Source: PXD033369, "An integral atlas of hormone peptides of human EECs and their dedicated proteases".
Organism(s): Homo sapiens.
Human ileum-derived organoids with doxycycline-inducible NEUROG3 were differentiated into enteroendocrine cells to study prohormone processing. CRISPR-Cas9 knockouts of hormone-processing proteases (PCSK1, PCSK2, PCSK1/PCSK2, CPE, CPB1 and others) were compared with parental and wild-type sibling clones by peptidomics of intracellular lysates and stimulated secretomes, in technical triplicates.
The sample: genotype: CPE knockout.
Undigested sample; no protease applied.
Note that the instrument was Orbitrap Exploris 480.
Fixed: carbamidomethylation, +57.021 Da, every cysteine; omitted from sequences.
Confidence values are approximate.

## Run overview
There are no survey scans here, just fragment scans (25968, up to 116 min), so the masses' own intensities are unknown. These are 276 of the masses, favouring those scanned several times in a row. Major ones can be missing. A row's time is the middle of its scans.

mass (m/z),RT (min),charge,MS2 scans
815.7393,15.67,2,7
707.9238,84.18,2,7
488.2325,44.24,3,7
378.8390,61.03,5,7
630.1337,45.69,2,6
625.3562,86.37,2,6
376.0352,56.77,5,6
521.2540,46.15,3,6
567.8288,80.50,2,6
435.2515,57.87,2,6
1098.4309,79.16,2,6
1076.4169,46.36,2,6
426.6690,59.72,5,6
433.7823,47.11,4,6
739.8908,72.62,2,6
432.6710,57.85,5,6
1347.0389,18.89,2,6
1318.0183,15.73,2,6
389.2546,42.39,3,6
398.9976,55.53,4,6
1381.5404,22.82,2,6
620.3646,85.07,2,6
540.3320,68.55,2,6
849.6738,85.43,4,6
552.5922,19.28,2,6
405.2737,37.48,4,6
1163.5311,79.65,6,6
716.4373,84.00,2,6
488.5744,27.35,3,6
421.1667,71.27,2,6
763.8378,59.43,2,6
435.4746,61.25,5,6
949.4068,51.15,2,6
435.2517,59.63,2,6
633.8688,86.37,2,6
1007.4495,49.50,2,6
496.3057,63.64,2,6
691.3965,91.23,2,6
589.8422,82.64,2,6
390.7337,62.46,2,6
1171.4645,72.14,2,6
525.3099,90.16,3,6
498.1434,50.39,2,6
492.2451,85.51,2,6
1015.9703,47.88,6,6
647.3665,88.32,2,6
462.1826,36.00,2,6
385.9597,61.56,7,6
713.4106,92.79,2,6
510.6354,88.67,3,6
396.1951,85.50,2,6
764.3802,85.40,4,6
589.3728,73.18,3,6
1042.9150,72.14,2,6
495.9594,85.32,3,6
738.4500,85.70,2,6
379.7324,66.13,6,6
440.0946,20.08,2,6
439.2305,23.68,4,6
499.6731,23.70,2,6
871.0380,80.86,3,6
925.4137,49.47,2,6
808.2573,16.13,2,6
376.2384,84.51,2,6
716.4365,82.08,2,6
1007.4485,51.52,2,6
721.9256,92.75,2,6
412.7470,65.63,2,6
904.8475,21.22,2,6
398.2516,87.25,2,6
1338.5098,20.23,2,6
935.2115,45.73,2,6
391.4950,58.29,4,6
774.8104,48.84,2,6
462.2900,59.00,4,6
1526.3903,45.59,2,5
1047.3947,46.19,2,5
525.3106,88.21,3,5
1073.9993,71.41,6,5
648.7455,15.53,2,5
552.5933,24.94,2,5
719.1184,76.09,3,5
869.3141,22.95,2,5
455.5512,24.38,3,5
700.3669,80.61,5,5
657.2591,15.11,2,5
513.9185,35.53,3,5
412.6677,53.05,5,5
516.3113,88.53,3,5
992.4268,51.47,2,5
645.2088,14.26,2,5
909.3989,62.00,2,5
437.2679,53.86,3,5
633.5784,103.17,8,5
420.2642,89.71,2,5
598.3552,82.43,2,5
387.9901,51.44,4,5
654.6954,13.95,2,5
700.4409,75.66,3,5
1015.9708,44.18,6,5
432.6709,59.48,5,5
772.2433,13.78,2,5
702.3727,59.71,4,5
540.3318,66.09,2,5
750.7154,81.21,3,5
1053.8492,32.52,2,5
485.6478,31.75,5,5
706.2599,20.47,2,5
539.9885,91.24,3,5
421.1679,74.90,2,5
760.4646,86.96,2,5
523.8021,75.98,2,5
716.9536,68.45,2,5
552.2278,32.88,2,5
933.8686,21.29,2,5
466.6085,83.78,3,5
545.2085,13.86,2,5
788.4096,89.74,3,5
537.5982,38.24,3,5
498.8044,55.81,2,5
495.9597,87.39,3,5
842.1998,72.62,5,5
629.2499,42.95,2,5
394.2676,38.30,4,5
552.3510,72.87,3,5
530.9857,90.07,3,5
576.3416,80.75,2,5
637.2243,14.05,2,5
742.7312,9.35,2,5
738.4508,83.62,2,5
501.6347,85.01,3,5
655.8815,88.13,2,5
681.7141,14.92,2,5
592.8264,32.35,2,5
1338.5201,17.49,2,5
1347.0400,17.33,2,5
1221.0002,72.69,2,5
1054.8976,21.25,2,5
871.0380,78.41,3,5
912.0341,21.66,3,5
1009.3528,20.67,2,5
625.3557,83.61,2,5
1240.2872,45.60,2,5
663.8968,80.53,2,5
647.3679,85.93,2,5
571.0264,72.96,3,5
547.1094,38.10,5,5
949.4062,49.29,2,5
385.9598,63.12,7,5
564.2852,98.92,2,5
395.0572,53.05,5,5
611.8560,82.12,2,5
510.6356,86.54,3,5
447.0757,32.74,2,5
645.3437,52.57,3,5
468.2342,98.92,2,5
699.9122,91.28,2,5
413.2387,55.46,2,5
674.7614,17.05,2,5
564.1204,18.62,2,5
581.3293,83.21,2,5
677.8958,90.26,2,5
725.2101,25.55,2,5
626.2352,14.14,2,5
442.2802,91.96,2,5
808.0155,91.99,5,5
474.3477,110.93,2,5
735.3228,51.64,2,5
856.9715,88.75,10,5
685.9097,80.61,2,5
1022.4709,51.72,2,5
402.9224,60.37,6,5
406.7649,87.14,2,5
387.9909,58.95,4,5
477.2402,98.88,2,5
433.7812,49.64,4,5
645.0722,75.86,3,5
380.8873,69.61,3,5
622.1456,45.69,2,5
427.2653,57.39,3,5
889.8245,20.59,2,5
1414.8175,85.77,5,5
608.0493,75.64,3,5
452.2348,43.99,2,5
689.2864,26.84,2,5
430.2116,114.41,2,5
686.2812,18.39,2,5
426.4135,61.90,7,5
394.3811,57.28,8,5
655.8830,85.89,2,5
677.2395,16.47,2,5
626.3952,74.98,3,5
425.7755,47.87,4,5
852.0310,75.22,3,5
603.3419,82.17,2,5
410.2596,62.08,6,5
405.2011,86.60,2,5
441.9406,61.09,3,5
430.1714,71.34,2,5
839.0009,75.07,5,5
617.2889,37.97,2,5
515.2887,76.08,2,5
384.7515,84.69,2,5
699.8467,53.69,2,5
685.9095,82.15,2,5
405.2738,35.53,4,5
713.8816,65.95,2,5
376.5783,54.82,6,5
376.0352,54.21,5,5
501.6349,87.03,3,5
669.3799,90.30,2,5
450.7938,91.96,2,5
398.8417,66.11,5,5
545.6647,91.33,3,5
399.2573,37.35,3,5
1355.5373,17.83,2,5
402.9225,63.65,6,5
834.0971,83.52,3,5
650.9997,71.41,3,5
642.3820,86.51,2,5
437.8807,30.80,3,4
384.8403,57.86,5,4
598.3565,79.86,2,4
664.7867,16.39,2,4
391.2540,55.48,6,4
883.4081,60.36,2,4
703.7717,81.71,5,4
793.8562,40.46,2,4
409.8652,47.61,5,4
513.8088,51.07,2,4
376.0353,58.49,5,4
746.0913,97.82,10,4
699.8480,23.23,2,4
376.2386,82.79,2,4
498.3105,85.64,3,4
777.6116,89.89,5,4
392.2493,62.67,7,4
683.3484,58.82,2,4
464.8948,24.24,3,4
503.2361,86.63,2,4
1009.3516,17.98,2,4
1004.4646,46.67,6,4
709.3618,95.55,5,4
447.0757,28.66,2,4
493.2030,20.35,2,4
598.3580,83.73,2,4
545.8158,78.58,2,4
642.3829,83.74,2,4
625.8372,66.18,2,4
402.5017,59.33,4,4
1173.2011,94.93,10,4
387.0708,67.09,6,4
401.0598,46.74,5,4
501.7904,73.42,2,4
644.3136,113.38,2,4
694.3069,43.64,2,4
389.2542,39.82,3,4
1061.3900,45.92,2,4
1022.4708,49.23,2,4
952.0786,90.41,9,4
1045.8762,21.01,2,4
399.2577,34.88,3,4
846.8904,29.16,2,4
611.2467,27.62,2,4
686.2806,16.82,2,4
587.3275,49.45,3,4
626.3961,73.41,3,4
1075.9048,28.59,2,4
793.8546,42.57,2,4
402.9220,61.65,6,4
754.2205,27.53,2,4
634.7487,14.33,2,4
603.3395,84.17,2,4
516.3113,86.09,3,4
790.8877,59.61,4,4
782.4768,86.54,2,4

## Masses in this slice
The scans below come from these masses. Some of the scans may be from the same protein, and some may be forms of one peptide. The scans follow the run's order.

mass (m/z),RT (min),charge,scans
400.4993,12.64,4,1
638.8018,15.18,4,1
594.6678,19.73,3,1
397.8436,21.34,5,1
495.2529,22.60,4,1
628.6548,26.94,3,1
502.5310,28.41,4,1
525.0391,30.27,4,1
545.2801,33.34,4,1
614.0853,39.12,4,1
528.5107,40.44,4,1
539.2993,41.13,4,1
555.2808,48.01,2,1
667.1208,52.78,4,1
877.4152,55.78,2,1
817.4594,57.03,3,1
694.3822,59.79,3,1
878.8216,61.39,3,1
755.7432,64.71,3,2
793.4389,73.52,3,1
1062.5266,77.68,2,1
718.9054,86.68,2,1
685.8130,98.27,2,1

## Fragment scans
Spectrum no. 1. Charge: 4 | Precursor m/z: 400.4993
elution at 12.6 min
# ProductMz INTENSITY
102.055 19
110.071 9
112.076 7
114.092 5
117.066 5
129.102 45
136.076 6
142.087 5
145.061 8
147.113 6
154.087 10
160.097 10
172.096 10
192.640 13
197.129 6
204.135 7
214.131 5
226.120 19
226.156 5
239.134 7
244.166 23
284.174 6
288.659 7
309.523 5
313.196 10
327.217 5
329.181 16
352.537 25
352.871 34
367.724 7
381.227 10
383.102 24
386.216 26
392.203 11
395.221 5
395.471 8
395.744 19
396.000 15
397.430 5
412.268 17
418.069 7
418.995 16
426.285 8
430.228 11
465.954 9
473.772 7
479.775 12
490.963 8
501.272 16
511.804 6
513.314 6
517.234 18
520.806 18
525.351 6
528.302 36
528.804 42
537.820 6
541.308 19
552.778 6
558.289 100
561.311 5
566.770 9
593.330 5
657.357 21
Rank 1: RAVVVKKIETRDGK (99%)
Protein: Keratin, type II cytoskeletal 8 (KRT8, P05787) (or a close relative)
Peak identities:
  147.11 y1
  204.14 y2
  288.66 y5^2
  473.77 y8^2
  537.82 y9^2
  327.22 b3
  426.29 b4
  525.35 b5
  465.95 b12^3
  129.10 y1-H2O
  396.00 parent-H2O^4
  102.06 immonium E

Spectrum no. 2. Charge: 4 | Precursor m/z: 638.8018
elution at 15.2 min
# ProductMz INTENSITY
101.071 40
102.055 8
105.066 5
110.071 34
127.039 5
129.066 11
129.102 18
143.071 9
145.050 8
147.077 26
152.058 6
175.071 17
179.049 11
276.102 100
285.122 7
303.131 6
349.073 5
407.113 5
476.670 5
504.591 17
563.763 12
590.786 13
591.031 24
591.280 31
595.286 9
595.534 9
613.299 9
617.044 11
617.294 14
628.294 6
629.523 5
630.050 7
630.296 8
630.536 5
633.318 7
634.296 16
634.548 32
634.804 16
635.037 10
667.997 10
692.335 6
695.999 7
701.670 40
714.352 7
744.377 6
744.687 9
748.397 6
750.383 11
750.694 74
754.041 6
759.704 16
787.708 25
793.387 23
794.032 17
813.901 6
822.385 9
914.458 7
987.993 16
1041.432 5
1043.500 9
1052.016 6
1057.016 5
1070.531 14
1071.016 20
Rank 1: SSQFTSCKDKKEIRACNVHPC (99%)
Protein: Spondin-1 (SPON1, Q9HCB6)
Peak identities:
  179.05 y1
  276.10 y2
  563.76 y9^2
  628.29 y10^2
  692.34 y11^2
  504.59 y12^3
  813.90 y13^2
  668.00 y16^3
  1052.02 y17^2
  701.67 y17^3
  750.69 y18^3
  793.39 y19^3
  595.29 y19^4
  822.39 y20^3
  617.04 y20^4
  175.07 b2
  303.13 b3
  1041.43 b9
  1070.53 b18^2
  759.70 b19^3
  1043.50 y17-NH3^2
  285.12 b3-H2O
  147.08 a2
  634.30 parent-H2O^4
  634.55 parent-NH3^4
  101.07 immonium Q
  102.06 immonium E
  110.07 immonium H
  595.53 y19^4 iso1
  617.29 y20^4 iso1
  634.80 parent-NH3^4 iso1

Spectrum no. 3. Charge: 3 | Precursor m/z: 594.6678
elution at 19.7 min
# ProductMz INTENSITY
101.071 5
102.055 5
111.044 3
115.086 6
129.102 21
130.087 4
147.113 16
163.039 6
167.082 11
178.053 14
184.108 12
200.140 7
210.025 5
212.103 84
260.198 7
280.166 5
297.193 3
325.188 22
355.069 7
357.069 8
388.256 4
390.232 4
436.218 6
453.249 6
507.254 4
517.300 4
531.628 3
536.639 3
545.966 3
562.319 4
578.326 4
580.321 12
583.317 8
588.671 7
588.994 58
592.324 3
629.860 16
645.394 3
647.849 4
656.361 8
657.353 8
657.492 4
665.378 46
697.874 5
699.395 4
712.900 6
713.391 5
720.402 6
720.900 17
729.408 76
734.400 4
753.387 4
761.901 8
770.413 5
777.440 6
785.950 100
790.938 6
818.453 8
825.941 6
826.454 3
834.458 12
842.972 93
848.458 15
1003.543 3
Rank 1: PNIQAVRTQEKEQIK (99%)
Protein: Keratin, type II cytoskeletal 8 (KRT8, P05787) (or a close relative)
Peak identities:
  147.11 y1
  260.20 y2
  388.26 y3
  517.30 y4
  645.39 y5
  1003.54 y8
  580.32 y9^2
  629.86 y10^2
  665.38 y11^2
  729.41 y12^2
  785.95 y13^2
  842.97 y14^2
  562.32 y14^3
  212.10 b2
  325.19 b3
  453.25 b4
  390.23 b7^2
  697.87 b12^2
  761.90 b13^2
  818.45 b14^2
  129.10 y1-H2O
  130.09 y1-NH3
  720.40 y12-H2O^2
  720.90 y12-NH3^2
  777.44 y13-NH3^2
  834.46 y14-NH3^2
  436.22 b4-NH3
  507.25 b5-NH3
  753.39 b13-NH3^2
  184.11 a2
  297.19 a3
  588.99 parent-NH3^3
  101.07 immonium Q
  102.06 immonium E

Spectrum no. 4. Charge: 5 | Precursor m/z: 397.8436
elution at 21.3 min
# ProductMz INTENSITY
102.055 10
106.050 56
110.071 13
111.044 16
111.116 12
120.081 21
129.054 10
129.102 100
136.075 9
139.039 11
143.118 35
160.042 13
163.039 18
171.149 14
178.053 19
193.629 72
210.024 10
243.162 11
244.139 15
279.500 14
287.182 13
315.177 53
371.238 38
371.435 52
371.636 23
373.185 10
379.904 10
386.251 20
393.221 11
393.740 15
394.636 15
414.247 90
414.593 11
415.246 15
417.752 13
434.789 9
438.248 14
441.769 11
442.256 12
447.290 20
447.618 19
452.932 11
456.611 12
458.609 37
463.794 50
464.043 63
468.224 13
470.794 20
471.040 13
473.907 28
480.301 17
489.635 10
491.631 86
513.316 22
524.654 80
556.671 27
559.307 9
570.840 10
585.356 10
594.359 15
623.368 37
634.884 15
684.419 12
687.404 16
Rank 1: SRAVVVKKIETRDGKLVS (99%)
Protein: Keratin, type II cytoskeletal 8 (KRT8, P05787) (or a close relative)
Peak identities:
  106.05 y1
  438.25 y8^2
  559.31 y10^2
  623.37 y11^2
  687.40 y12^2
  458.61 y12^3
  491.63 y13^3
  524.65 y14^3
  244.14 b2
  315.18 b3
  414.25 b4
  513.32 b5
  434.79 b8^2
  684.42 b12^2
  556.67 b15^3
  594.36 b16^3
  243.16 y5-H2O^2
  287.18 a3
  386.25 a4
  373.19 int(TRD)
  102.06 immonium E

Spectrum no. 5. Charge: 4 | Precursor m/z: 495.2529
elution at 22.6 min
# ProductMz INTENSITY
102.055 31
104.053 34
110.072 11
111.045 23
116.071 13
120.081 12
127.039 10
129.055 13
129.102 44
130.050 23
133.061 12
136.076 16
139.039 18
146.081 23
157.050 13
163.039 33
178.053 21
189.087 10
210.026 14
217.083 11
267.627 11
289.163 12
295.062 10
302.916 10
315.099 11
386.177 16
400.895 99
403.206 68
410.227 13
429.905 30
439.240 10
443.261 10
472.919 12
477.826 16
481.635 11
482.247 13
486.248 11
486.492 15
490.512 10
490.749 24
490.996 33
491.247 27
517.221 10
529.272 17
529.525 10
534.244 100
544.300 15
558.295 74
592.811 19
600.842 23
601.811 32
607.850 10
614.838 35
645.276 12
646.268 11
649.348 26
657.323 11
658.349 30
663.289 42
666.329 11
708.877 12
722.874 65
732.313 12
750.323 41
Rank 1: DDLRRTKTEISEMNRN (90%)
Protein: Keratin, type II cytoskeletal 8 (KRT8, P05787) (or a close relative)
Peak identities:
  133.06 y1
  289.16 y2
  403.21 y3
  534.24 y4
  267.63 y4^2
  663.29 y5
  750.32 y6
  558.30 b9^2
  614.84 b10^2
  410.23 b10^3
  658.35 b11^2
  439.24 b11^3
  722.87 b12^2
  386.18 y3-NH3
  517.22 y4-NH3
  645.28 y5-H2O
  646.27 y5-NH3
  732.31 y6-H2O
  649.35 b11-H2O^2
  490.75 parent-H2O^4
  491.00 parent-NH3^4
  189.09 int(SE-CO)
  217.08 int(SE)
  102.06 immonium E
  104.05 immonium M
  491.25 parent-NH3^4 iso1

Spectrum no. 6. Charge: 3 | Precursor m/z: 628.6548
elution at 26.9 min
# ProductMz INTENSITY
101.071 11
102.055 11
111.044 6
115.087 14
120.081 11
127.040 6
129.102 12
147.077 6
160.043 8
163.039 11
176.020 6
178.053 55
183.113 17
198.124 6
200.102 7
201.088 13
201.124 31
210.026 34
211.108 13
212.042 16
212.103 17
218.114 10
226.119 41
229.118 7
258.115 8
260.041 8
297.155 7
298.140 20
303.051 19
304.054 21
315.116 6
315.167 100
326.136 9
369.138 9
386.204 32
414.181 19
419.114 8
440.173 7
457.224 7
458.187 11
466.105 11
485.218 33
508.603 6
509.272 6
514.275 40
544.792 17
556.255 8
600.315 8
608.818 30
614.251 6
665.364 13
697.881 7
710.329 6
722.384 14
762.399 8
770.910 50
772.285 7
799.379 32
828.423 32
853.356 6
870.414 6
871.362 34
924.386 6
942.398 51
Rank 1: EVDPNIQAVRTQEKEQ (99%)
Protein: Keratin, type II cytoskeletal 8 (KRT8, P05787) (or a close relative)
Peak identities:
  147.08 y1
  509.27 y8^2
  544.79 y9^2
  608.82 y10^2
  665.36 y11^2
  722.38 y12^2
  770.91 y13^2
  514.28 y13^3
  828.42 y14^2
  229.12 b2
  386.20 y3-H2O
  762.40 y13-NH3^2
  211.11 b2-H2O
  326.14 b3-H2O
  102.06 a1
  201.12 a2
  101.07 immonium Q

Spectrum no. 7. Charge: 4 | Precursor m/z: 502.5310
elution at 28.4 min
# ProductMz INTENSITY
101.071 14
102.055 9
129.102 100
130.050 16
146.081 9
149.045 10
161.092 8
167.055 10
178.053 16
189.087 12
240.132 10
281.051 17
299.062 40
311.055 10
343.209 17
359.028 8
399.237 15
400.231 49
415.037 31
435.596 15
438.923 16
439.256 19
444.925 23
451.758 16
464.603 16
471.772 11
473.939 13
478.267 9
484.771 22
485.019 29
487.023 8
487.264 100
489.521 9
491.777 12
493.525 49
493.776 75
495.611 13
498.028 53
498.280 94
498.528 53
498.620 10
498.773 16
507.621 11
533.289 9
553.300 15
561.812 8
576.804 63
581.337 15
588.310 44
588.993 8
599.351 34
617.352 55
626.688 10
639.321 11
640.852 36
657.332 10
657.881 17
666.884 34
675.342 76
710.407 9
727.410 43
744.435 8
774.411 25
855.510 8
Rank 1: [Acetyl]-SIRVTQKSYKVSTSGPRA (99%)
Protein: Keratin, type II cytoskeletal 8 (KRT8, P05787) (or a close relative)
Peak identities:
  343.21 y3
  400.23 y4
  487.26 y5
  588.31 y6
  675.34 y7
  774.41 y8
  451.76 y9^2
  533.29 y10^2
  576.80 y11^2
  640.85 y12^2
  588.99 y16^3
  626.69 y17^3
  130.05 b1
  399.24 b3
  599.35 b5
  727.41 b6
  855.51 b7
  471.77 b8^2
  553.30 b9^2
  617.35 b10^2
  666.88 b11^2
  444.93 b11^3
  710.41 b12^2
  473.94 b12^3
  507.62 b13^3
  657.33 y7-H2O
  581.34 b5-H2O
  657.88 b11-H2O^2
  102.06 a1
  498.03 parent-H2O^4
  498.28 parent-NH3^4
  161.09 int(ST-CO)
  189.09 int(ST)
  478.27 int(SYKV)
  101.07 immonium Q
  498.53 parent-NH3^4 iso1

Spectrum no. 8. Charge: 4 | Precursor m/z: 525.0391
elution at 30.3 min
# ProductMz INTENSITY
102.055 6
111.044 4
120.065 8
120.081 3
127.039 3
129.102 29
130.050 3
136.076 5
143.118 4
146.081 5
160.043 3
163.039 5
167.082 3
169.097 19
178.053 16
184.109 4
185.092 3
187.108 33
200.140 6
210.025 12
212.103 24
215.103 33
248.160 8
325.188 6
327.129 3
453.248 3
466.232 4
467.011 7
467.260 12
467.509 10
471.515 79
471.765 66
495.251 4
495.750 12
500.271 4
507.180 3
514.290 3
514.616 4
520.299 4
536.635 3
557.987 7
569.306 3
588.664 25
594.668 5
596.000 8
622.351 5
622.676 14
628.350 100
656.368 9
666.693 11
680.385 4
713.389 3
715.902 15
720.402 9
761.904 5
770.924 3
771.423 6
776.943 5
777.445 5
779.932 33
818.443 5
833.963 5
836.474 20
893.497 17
Rank 1: VDPNIQAVRTQEKEQIKT (99%)
Protein: Keratin, type II cytoskeletal 8 (KRT8, P05787) (or a close relative)
Peak identities:
  120.07 y1
  248.16 y2
  680.39 y11^2
  715.90 y12^2
  779.93 y13^2
  836.47 y14^2
  557.99 y14^3
  893.50 y15^2
  596.00 y15^3
  628.35 y16^3
  471.52 y16^4
  666.69 y17^3
  500.27 y17^4
  215.10 b2
  102.06 y1-H2O
  770.92 y13-H2O^2
  771.42 y13-NH3^2
  187.11 a2
  184.11 int(PN-CO)
  212.10 int(PN)
  325.19 int(PNI)
  327.13 int(DPN)
  453.25 int(PNIQ)
  471.77 y16^4 iso1

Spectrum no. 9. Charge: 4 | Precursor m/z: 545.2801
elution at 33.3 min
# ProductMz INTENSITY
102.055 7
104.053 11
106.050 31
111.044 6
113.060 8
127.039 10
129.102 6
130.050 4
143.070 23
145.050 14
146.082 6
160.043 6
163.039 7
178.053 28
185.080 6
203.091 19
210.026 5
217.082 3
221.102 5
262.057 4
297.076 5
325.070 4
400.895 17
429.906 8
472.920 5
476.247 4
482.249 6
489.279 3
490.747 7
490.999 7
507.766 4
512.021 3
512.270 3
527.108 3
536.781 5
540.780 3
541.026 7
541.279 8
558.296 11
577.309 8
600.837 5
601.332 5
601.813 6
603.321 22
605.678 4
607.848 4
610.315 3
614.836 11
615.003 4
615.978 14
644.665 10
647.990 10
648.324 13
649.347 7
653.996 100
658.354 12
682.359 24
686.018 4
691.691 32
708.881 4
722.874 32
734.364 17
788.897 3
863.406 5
Relative to scan 5, the neutral mass is about 200.11 Da heavier. Recurring here: that scan's b9^2, b10^2, b11^2 and b12^2. Moved by the same mass: that scan's y2 to 489.28 (y4 here), y3 to 603.32 (y5 here), y4 to 734.36 (y6 here), y5 to 863.41 (y7 here).
Rank 1: DDLRRTKTEISEMNRNIS (99%)
Protein: Keratin, type II cytoskeletal 8 (KRT8, P05787) (or a close relative)
Peak identities:
  106.05 y1
  489.28 y4
  603.32 y5
  734.36 y6
  863.41 y7
  558.30 b9^2
  614.84 b10^2
  658.35 b11^2
  722.87 b12^2
  482.25 b12^3
  615.98 b15^3
  654.00 b16^3
  691.69 b17^3
  649.35 b11-H2O^2
  540.78 parent-H2O^4
  541.03 parent-NH3^4
  217.08 int(SE)
  102.06 immonium E
  104.05 immonium M
  541.28 parent-NH3^4 iso1

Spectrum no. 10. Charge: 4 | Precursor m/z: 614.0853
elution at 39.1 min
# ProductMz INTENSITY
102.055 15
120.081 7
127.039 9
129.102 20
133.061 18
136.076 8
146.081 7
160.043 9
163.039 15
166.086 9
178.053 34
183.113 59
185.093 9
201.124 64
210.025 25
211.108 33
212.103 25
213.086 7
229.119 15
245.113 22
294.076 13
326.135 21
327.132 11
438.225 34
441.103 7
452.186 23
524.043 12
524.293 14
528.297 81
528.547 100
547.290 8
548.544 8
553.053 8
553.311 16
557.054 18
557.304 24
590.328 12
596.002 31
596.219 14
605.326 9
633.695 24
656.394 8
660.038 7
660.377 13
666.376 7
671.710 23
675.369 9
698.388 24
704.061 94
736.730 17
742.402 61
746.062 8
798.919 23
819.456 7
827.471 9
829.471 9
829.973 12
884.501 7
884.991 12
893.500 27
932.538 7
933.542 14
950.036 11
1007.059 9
Against scan 6, this peptide measures about 569.37 Da heavier. The peaks in common include scan 6's b2. Moved by the same mass, divided by the ion's charge: scan 6's y9^2 to 829.47 (y14^2 here), y10^2 to 893.50 (y15^2 here), y11^2 to 950.04 (y16^2 here), y12^2 to 1007.06 (y17^2 here), y13^3 to 704.06 (y18^3 here).
Rank 1: EVDPNIQAVRTQEKEQIKTLN (90%)
Protein: Keratin, type II cytoskeletal 8 (KRT8, P05787) (or a close relative)
Peak identities:
  133.06 y1
  829.47 y14^2
  553.31 y14^3
  893.50 y15^2
  596.00 y15^3
  950.04 y16^2
  633.70 y16^3
  1007.06 y17^2
  671.71 y17^3
  704.06 y18^3
  528.30 y18^4
  742.40 y19^3
  557.05 y19^4
  229.12 b2
  736.73 b19^3
  827.47 y7-H2O
  884.99 y15-NH3^2
  211.11 b2-H2O
  326.14 b3-H2O
  102.06 a1
  201.12 a2
  327.13 int(DPN)
  528.55 y18^4 iso1
  557.30 y19^4 iso1
  829.97 y14^2 iso1

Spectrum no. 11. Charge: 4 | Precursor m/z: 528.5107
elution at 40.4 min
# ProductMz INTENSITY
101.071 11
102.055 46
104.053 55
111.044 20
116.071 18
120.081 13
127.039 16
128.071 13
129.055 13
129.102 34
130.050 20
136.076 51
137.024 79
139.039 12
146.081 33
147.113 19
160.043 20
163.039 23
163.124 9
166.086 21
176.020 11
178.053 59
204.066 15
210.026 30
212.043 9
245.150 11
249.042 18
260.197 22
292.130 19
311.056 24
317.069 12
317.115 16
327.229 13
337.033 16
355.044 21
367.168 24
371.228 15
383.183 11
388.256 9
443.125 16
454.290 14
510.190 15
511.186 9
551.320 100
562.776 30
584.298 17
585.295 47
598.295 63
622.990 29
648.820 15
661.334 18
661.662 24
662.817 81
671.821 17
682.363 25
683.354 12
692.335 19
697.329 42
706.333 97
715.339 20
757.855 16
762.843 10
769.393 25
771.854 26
Rank 1: EDIANRSRAEAESMYQIK (99%)
Protein: Keratin, type II cytoskeletal 8 (KRT8, P05787) (or a close relative)
Peak identities:
  147.11 y1
  260.20 y2
  388.26 y3
  551.32 y4
  682.36 y5
  769.39 y6
  585.30 y15^3
  622.99 y16^3
  661.33 y17^3
  671.82 b12^2
  715.34 b13^2
  129.10 y1-H2O
  371.23 y3-NH3
  562.78 b10-H2O^2
  598.30 b11-H2O^2
  662.82 b12-H2O^2
  706.33 b13-H2O^2
  771.85 b14-H2O^2
  102.06 a1
  292.13 int(YQ)
  511.19 int(ESMY)
  101.07 immonium Q
  104.05 immonium M
  136.08 immonium Y
  661.66 y17^3 iso1

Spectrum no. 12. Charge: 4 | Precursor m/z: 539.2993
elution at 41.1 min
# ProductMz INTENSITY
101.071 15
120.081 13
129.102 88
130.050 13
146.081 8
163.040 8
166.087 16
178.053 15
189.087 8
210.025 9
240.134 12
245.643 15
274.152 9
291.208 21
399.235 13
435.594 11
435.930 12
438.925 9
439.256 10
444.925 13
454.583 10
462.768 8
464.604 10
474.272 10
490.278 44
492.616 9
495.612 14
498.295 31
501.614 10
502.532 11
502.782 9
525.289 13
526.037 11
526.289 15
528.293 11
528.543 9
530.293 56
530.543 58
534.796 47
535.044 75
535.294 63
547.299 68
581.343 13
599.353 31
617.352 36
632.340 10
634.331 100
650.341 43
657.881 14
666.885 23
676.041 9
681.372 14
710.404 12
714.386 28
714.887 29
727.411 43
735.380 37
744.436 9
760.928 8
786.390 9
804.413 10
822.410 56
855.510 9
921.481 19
Relative to scan 7, the neutral mass is about 147.07 Da heavier. Shared peaks include scan 7's b3, b5, b6, b7, b10^2, b11^2, b11^3 and b12^2. Shifted by that mass: that scan's y3 to 490.28 (y4 here), y4 to 547.30 (y5 here), y5 to 634.33 (y6 here), y6 to 735.38 (y7 here), y7 to 822.41 (y8 here).
Rank 1: [Acetyl]-SIRVTQKSYKVSTSGPRAF (99%)
Protein: Keratin, type II cytoskeletal 8 (KRT8, P05787) (or a close relative)
Peak identities:
  166.09 y1
  490.28 y4
  245.64 y4^2
  547.30 y5
  274.15 y5^2
  634.33 y6
  735.38 y7
  822.41 y8
  921.48 y9
  525.29 y10^2
  650.34 y12^2
  714.39 y13^2
  130.05 b1
  399.24 b3
  599.35 b5
  727.41 b6
  855.51 b7
  617.35 b10^2
  666.89 b11^2
  444.93 b11^3
  710.40 b12^2
  760.93 b13^2
  581.34 b5-H2O
  462.77 b8-H2O^2
  657.88 b11-H2O^2
  534.80 parent-H2O^4
  535.04 parent-NH3^4
  189.09 int(ST)
  101.07 immonium Q
  120.08 immonium F
  535.29 parent-NH3^4 iso1
  714.89 y13^2 iso1

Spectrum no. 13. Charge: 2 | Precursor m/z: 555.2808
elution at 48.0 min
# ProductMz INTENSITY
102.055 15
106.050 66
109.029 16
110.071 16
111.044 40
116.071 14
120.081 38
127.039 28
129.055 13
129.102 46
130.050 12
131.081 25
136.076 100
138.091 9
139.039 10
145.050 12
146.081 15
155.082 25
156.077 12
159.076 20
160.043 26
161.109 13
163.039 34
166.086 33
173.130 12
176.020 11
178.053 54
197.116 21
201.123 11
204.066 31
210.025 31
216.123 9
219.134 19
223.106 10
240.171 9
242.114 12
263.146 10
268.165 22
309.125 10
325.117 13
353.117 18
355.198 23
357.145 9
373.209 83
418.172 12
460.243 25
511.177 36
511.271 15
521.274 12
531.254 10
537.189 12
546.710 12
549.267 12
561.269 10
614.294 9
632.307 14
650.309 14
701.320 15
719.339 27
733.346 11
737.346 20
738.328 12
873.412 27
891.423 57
Rank 1: SAYGGLTSPGLS (99%)
Protein: Keratin, type II cytoskeletal 8 (KRT8, P05787) (or a close relative)
Peak identities:
  106.05 y1
  219.13 y2
  373.21 y4
  460.24 y5
  159.08 b2
  549.27 b6
  650.31 b7
  737.35 b8
  891.42 b10
  201.12 y2-H2O
  355.20 y4-H2O
  418.17 b5-H2O
  531.25 b6-H2O
  632.31 b7-H2O
  719.34 b8-H2O
  873.41 b10-H2O
  131.08 a2
  521.27 a6
  242.11 int(SPG)
  268.17 int(PGL)
  136.08 immonium Y

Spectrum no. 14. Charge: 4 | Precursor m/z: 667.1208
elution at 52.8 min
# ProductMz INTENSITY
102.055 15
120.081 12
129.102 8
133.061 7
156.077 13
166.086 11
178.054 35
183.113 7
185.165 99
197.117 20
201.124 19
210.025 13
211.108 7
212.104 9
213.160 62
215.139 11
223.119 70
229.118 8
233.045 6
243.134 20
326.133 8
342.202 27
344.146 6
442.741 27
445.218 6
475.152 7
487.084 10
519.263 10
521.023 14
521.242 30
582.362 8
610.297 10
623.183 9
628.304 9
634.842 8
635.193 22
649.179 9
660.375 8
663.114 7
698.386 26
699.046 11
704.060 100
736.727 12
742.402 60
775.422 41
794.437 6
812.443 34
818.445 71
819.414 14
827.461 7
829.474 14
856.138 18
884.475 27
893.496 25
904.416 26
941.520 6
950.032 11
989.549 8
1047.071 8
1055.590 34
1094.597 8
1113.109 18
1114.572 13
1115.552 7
Relative to scan 10, this peptide measures about 212.14 Da heavier. The peaks in common include scan 10's y1, y14^2, y15^2, y16^2, y18^3 and y19^3. Moved by the same mass, divided by the ion's charge: scan 10's y17^2 to 1113.11 (y19^2 here).
Rank 1: VLEVDPNIQAVRTQEKEQIKTLN (90%)
Protein: Keratin, type II cytoskeletal 8 (KRT8, P05787) (or a close relative)
Peak identities:
  133.06 y1
  829.47 y14^2
  893.50 y15^2
  950.03 y16^2
  1055.59 y18^2
  704.06 y18^3
  1113.11 y19^2
  742.40 y19^3
  775.42 y20^3
  818.45 y21^3
  856.14 y22^3
  213.16 b2
  342.20 b3
  229.12 y2-NH3
  827.46 y7-H2O
  884.48 y15-H2O^2
  941.52 y16-NH3^2
  1047.07 y18-NH3^2
  185.17 a2
  212.10 int(PN)
  215.14 int(TL)
  243.13 int(LE)
  326.13 int(EVD-H2O)
  344.15 int(EVD)
  102.06 immonium E

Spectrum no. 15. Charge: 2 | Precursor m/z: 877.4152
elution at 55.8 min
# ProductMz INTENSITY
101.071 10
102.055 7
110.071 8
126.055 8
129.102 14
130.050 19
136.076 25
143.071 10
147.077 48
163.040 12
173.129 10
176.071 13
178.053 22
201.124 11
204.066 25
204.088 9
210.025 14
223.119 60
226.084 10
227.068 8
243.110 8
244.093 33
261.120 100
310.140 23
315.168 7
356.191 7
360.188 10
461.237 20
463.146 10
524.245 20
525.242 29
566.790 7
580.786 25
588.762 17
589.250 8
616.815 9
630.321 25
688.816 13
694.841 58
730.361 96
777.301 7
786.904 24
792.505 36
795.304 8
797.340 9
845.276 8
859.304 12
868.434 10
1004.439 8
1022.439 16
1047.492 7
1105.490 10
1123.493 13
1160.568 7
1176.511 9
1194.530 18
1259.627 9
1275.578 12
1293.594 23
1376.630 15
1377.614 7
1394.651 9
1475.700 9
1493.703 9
Rank 1: GGGYGGASGMGGITAVTVNQ (90%)
Protein: Keratin, type II cytoskeletal 8 (KRT8, P05787) (or a close relative)
Peak identities:
  147.08 y1
  261.12 y2
  360.19 y3
  461.24 y4
  795.30 b10
  1022.44 b13
  1123.49 b14
  1194.53 b15
  1293.59 b16
  1394.65 b17
  1493.70 b18
  130.05 y1-NH3
  243.11 y2-H2O
  244.09 y2-NH3
  777.30 b10-H2O
  1004.44 b13-H2O
  1105.49 b14-H2O
  1176.51 b15-H2O
  1275.58 b16-H2O
  1376.63 b17-H2O
  1475.70 b18-H2O
  315.17 int(TVN)
  101.07 immonium Q
  136.08 immonium Y

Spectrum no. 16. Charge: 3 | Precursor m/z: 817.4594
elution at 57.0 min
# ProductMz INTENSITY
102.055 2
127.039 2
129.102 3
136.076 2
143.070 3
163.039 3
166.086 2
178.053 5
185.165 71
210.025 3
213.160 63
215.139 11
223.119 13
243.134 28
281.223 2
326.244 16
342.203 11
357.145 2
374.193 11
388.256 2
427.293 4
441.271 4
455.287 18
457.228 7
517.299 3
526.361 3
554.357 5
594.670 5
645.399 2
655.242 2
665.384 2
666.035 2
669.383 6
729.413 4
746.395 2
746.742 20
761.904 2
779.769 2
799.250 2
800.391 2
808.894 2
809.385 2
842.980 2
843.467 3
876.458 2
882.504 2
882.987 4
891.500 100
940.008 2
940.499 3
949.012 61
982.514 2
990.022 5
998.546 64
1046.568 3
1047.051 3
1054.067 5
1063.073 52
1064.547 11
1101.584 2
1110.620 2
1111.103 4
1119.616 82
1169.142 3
Against scan 3, the neutral mass is about 668.37 Da heavier. The peaks in common include scan 3's y3, y4, y5, y11^2, y12^2 and y14^2.
Rank 1: LVLEVDPNIQAVRTQEKEQIK (99%)
Protein: Keratin, type II cytoskeletal 8 (KRT8, P05787) (or a close relative)
Peak identities:
  388.26 y3
  517.30 y4
  645.40 y5
  665.38 y11^2
  729.41 y12^2
  842.98 y14^2
  891.50 y15^2
  949.01 y16^2
  998.55 y17^2
  1063.07 y18^2
  1119.62 y19^2
  746.74 y19^3
  1169.14 y20^2
  779.77 y20^3
  213.16 b2
  326.24 b3
  455.29 b4
  554.36 b5
  669.38 b6
  129.10 y1-H2O
  882.99 y15-NH3^2
  940.01 y16-H2O^2
  940.50 y16-NH3^2
  990.02 y17-NH3^2
  1054.07 y18-H2O^2
  1111.10 y19-NH3^2
  185.17 a2
  427.29 a4
  526.36 a5
  215.14 int(LE-CO)
  243.13 int(LE)
  342.20 int(VLE)
  441.27 int(VLEV)
  457.23 int(LEVD)
  102.06 immonium E

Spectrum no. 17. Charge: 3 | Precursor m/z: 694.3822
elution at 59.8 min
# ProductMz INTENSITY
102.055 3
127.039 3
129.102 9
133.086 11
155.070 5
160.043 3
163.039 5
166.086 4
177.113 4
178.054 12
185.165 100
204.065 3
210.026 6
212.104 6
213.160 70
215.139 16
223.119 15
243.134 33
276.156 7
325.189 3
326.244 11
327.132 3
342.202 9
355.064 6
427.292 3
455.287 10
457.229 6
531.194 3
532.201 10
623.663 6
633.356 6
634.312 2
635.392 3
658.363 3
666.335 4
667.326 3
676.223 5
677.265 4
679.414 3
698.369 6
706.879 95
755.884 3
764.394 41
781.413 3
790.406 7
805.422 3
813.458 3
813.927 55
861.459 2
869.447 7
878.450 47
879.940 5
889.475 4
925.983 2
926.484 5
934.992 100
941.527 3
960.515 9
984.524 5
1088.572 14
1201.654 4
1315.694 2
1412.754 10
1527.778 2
Compared with scan 16, this peptide measures about 369.23 Da lighter. Shared peaks include scan 16's b2, b3 and b4. Shifted by that mass, divided by the ion's charge: scan 16's y15^2 to 706.88 (y12^2 here), y16^2 to 764.39 (y13^2 here), y17^2 to 813.93 (y14^2 here), y18^2 to 878.45 (y15^2 here), y19^2 to 934.99 (y16^2 here).
Rank 1: LVLEVDPNIQAVRTQEKE (99%)
Protein: Keratin, type II cytoskeletal 8 (KRT8, P05787) (or a close relative)
Peak identities:
  276.16 y2
  790.41 y6
  889.48 y7
  960.52 y8
  1088.57 y9
  1201.65 y10
  1315.69 y11
  1412.75 y12
  706.88 y12^2
  1527.78 y13
  764.39 y13^2
  813.93 y14^2
  878.45 y15^2
  934.99 y16^2
  623.66 y16^3
  984.52 y17^2
  213.16 b2
  326.24 b3
  455.29 b4
  698.37 y12-NH3^2
  755.88 y13-NH3^2
  805.42 y14-NH3^2
  869.45 y15-H2O^2
  925.98 y16-H2O^2
  926.48 y16-NH3^2
  185.17 a2
  427.29 a4
  212.10 int(PN)
  215.14 int(LE-CO)
  243.13 int(LE)
  325.19 int(PNI)
  327.13 int(DPN)
  342.20 int(VLE)
  457.23 int(LEVD)
  102.06 immonium E

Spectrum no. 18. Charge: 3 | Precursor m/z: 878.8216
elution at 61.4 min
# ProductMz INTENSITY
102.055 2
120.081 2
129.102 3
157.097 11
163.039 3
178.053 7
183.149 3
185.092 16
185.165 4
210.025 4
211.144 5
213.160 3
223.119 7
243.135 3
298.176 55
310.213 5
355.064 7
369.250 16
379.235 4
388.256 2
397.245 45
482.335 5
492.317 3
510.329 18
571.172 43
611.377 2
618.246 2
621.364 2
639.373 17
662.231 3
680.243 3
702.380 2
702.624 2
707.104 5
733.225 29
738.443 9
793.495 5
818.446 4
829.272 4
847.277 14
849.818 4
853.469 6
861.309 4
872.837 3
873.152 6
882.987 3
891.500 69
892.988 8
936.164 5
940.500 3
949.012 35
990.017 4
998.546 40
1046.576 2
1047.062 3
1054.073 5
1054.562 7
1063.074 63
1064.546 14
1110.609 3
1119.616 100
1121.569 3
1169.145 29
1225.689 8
Compared with scan 16, the neutral mass is about 184.09 Da heavier. Recurring here: that scan's y3, y15^2, y16^2, y17^2, y18^2, y19^2 and y20^2. Moved by the same mass: scan 16's b2 to 397.25 (b4 here), b3 to 510.33 (b5 here), b4 to 639.37 (b6 here), b5 to 738.44 (b7 here), b6 to 853.47 (b8 here).
Rank 1: SPLVLEVDPNIQAVRTQEKEQIK (90%)
Protein: Keratin, type II cytoskeletal 8 (KRT8, P05787) (or a close relative)
Peak identities:
  388.26 y3
  891.50 y15^2
  949.01 y16^2
  998.55 y17^2
  1063.07 y18^2
  1119.62 y19^2
  1169.15 y20^2
  1225.69 y21^2
  185.09 b2
  298.18 b3
  397.25 b4
  510.33 b5
  639.37 b6
  738.44 b7
  853.47 b8
  129.10 y1-H2O
  882.99 y15-NH3^2
  940.50 y16-NH3^2
  1054.07 y18-H2O^2
  1054.56 y18-NH3^2
  1110.61 y19-H2O^2
  379.24 b4-H2O
  492.32 b5-H2O
  621.36 b6-H2O
  157.10 a2
  369.25 a4
  482.34 a5
  611.38 a6
  873.15 parent-NH3^3
  183.15 int(PL-CO)
  185.17 int(LV-CO)
  211.14 int(PL)
  213.16 int(LV)
  243.14 int(LE)
  310.21 int(PLV)
  102.06 immonium E

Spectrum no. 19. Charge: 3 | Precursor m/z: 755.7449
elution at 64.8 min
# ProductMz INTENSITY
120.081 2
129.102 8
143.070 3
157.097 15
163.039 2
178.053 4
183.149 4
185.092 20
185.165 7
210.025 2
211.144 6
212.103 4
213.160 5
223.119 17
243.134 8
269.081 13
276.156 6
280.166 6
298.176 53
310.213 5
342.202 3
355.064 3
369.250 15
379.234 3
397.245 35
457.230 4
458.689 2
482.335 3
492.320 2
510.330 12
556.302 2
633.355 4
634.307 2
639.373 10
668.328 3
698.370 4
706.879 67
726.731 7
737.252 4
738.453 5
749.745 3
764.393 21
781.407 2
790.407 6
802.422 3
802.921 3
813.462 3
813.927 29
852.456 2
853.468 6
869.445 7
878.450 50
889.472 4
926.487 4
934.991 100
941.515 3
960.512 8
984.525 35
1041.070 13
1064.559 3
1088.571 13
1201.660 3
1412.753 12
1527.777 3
Compared with scan 17, the neutral mass is about 184.09 Da heavier. The peaks in common include that scan's y12, y12^2, y13, y13^2, y14^2, y15^2, y16^2 and y17^2. Moved by the same mass: that scan's b2 to 397.25 (b4 here), b3 to 510.33 (b5 here), b4 to 639.37 (b6 here).
Rank 1: SPLVLEVDPNIQAVRTQEKE (99%)
Protein: Keratin, type II cytoskeletal 8 (KRT8, P05787) (or a close relative)
Peak identities:
  276.16 y2
  634.31 y5
  790.41 y6
  889.47 y7
  960.51 y8
  1088.57 y9
  1201.66 y10
  1412.75 y12
  706.88 y12^2
  1527.78 y13
  764.39 y13^2
  813.93 y14^2
  878.45 y15^2
  934.99 y16^2
  984.53 y17^2
  1041.07 y18^2
  726.73 y19^3
  185.09 b2
  298.18 b3
  397.25 b4
  510.33 b5
  639.37 b6
  853.47 b8
  1064.56 b10
  698.37 y12-NH3^2
  869.45 y15-H2O^2
  926.49 y16-NH3^2
  280.17 b3-H2O
  379.23 b4-H2O
  492.32 b5-H2O
  157.10 a2
  369.25 a4
  482.34 a5
  749.75 parent-H2O^3
  183.15 int(PL-CO)
  185.17 int(LV-CO)
  211.14 int(PL)
  212.10 int(PN)
  213.16 int(LV)
  243.13 int(LE)
  310.21 int(PLV)
  342.20 int(VLE)
  457.23 int(LEVD)

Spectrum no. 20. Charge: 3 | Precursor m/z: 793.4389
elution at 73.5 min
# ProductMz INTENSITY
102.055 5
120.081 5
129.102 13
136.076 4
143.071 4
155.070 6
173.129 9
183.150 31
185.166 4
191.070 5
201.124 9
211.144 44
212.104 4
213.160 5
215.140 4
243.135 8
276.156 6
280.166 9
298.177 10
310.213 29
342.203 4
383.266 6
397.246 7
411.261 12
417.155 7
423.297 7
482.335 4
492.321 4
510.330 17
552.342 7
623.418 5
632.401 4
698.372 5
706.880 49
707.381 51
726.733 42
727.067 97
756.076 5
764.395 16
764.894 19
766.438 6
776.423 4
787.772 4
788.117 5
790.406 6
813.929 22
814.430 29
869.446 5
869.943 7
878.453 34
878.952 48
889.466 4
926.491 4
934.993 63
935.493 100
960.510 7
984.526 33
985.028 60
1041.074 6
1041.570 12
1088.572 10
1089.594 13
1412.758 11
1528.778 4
Relative to scan 19, the neutral mass is about 113.08 Da heavier. Recurring here: scan 19's y12^2, y13^2, y14^2, y15^2, y16^2, y17^2, y18^2 and y19^3. Shifted by that mass: scan 19's b2 to 298.18 (b3 here), b3 to 411.26 (b4 here), b4 to 510.33 (b5 here), b5 to 623.42 (b6 here).
Rank 1: LSPLVLEVDPNIQAVRTQEKE (99%)
Protein: Keratin, type II cytoskeletal 8 (KRT8, P05787) (or a close relative)
Peak identities:
  276.16 y2
  790.41 y6
  960.51 y8
  1088.57 y9
  1412.76 y12
  706.88 y12^2
  764.40 y13^2
  813.93 y14^2
  878.45 y15^2
  934.99 y16^2
  984.53 y17^2
  1041.07 y18^2
  1089.59 y19^2
  726.73 y19^3
  201.12 b2
  298.18 b3
  411.26 b4
  510.33 b5
  623.42 b6
  698.37 y12-NH3^2
  869.45 y15-H2O^2
  869.94 y15-NH3^2
  280.17 b3-H2O
  492.32 b5-H2O
  173.13 a2
  383.27 a4
  482.34 a5
  310.21 int(PLV)
  342.20 int(VLE)
  397.25 int(SPLV)
  423.30 int(PLVL)
  552.34 int(PLVLE)
  102.06 immonium E
  707.38 y12^2 iso1
  727.07 y19^3 iso1
  764.89 y13^2 iso1
  814.43 y14^2 iso1
  878.95 y15^2 iso1
  935.49 y16^2 iso1
  985.03 y17^2 iso1
  1041.57 y18^2 iso1

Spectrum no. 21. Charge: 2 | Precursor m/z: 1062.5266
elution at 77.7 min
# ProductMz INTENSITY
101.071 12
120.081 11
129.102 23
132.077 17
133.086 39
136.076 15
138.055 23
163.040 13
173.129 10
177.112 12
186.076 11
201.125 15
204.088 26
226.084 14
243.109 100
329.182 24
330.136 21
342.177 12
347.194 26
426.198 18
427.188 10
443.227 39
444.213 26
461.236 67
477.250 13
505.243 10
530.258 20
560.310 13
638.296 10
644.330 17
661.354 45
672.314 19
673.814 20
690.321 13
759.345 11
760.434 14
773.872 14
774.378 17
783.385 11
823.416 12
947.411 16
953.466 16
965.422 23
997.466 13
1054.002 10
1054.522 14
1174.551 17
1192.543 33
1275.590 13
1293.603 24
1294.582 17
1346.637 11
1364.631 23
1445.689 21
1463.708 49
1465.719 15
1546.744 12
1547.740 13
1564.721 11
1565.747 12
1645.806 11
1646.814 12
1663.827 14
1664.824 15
Rank 1: GLGGGYGGASGMGGITAVTVNQSL (90%)
Protein: Keratin, type II cytoskeletal 8 (KRT8, P05787) (or a close relative)
Peak identities:
  347.19 y3
  461.24 y4
  560.31 y5
  661.35 y6
  760.43 y7
  342.18 b5
  505.24 b6
  690.32 b9
  965.42 b12
  1192.54 b15
  1293.60 b16
  1364.63 b17
  1463.71 b18
  1564.72 b19
  1663.83 b20
  201.13 y2-H2O
  329.18 y3-H2O
  443.23 y4-H2O
  444.21 y4-NH3
  644.33 y6-NH3
  672.31 b9-H2O
  759.35 b10-H2O
  947.41 b12-H2O
  1174.55 b15-H2O
  1275.59 b16-H2O
  1346.64 b17-H2O
  1445.69 b18-H2O
  1546.74 b19-H2O
  1645.81 b20-H2O
  477.25 a6
  1054.00 parent-NH3^2
  243.11 int(NQ)
  101.07 immonium Q
  136.08 immonium Y
  1547.74 b19-H2O iso1
  1646.81 b20-H2O iso1
  1664.82 b20 iso1

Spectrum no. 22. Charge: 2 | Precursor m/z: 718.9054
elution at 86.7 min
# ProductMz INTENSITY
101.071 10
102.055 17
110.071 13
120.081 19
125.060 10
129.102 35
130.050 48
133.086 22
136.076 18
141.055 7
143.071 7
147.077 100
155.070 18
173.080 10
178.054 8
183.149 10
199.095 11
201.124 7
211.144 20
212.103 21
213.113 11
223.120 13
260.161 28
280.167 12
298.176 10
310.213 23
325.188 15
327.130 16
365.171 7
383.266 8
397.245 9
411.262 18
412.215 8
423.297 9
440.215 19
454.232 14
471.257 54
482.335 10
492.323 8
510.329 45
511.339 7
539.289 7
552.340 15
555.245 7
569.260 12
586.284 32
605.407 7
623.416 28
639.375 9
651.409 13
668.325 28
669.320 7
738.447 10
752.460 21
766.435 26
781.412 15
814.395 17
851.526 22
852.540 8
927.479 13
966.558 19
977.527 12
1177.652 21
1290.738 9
Against scan 20, the neutral mass is about 941.50 Da lighter. Recurring here: that scan's b2, b3, b4, b5 and b6. Moved by the same mass: scan 20's y9 to 147.08 (y1 here), y12 to 471.26 (y4 here).
Rank 1: LSPLVLEVDPNIQ (99%)
Protein: Keratin, type II cytoskeletal 8 (KRT8, P05787) (or a close relative)
Peak identities:
  147.08 y1
  260.16 y2
  471.26 y4
  586.28 y5
  814.40 y7
  927.48 y8
  201.12 b2
  298.18 b3
  411.26 b4
  510.33 b5
  623.42 b6
  752.46 b7
  851.53 b8
  966.56 b9
  1177.65 b11
  1290.74 b12
  130.05 y1-NH3
  454.23 y4-NH3
  569.26 y5-NH3
  668.33 y6-NH3
  280.17 b3-H2O
  492.32 b5-H2O
  605.41 b6-H2O
  383.27 a4
  482.34 a5
  183.15 int(PL-CO)
  211.14 int(PL)
  212.10 int(PN)
  310.21 int(PLV)
  325.19 int(PNI)
  327.13 int(DPN)
  397.25 int(SPLV)
  423.30 int(PLVL)
  440.22 int(DPNI)
  552.34 int(PLVLE)
  651.41 int(PLVLEV)
  101.07 immonium Q
  102.06 immonium E

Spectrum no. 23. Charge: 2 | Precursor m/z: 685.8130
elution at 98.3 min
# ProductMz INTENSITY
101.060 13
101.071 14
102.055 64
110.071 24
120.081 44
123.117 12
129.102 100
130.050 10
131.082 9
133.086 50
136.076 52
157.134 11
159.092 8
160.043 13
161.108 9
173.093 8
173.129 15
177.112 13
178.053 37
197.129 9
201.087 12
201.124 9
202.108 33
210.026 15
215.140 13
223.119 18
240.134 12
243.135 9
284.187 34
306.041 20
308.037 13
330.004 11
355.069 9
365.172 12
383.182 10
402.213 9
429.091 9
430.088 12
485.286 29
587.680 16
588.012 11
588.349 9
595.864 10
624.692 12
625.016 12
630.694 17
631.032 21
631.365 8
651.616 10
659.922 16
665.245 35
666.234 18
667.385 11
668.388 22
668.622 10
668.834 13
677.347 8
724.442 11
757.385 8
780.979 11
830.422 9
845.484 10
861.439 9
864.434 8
Rank 1: no reliable match

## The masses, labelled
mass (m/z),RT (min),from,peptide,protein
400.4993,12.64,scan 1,RAVVVKKIETRDGK,KRT8 (or a close relative)
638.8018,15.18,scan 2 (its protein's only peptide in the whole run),SSQFTSCKDKKEIRACNVHPC,SPON1 (rests on one peptide)
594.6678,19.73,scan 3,PNIQAVRTQEKEQIK,KRT8 (or a close relative)
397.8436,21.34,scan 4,SRAVVVKKIETRDGKLVS,KRT8 (or a close relative)
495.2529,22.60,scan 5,DDLRRTKTEISEMNRN,KRT8 (or a close relative)
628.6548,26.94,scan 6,EVDPNIQAVRTQEKEQ,KRT8 (or a close relative)
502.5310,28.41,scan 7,[Acetyl]-SIRVTQKSYKVSTSGPRA,KRT8 (or a close relative)
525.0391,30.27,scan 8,VDPNIQAVRTQEKEQIKT,KRT8 (or a close relative)
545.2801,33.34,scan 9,DDLRRTKTEISEMNRNIS,KRT8 (or a close relative)
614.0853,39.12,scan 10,EVDPNIQAVRTQEKEQIKTLN,KRT8 (or a close relative)
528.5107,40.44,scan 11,EDIANRSRAEAESMYQIK,KRT8 (or a close relative)
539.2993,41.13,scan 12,[Acetyl]-SIRVTQKSYKVSTSGPRAF,KRT8 (or a close relative)
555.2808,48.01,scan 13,SAYGGLTSPGLS,KRT8 (or a close relative)
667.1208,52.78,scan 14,VLEVDPNIQAVRTQEKEQIKTLN,KRT8 (or a close relative)
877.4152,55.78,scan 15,GGGYGGASGMGGITAVTVNQ,KRT8 (or a close relative)
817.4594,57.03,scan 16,LVLEVDPNIQAVRTQEKEQIK,KRT8 (or a close relative)
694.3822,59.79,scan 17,LVLEVDPNIQAVRTQEKE,KRT8 (or a close relative)
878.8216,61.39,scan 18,SPLVLEVDPNIQAVRTQEKEQIK,KRT8 (or a close relative)
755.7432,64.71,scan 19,SPLVLEVDPNIQAVRTQEKE,KRT8 (or a close relative)
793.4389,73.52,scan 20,LSPLVLEVDPNIQAVRTQEKE,KRT8 (or a close relative)
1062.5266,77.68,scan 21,GLGGGYGGASGMGGITAVTVNQSL,KRT8 (or a close relative)
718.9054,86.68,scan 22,LSPLVLEVDPNIQ,KRT8 (or a close relative)
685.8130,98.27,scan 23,no label,-

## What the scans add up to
- Scans 1, 3, 4, 5, 6, 7, 8, 9, 10, 11, 12, 13, 14, 15, 16, 17, 18, 19, 20, 21 and 22: 21 peptides of Keratin, type II cytoskeletal 8 (KRT8, P05787). These scans cover residues 2-20, 49-99, 268-285, 298-315, 425-436 and 458-475 of its 483 residues.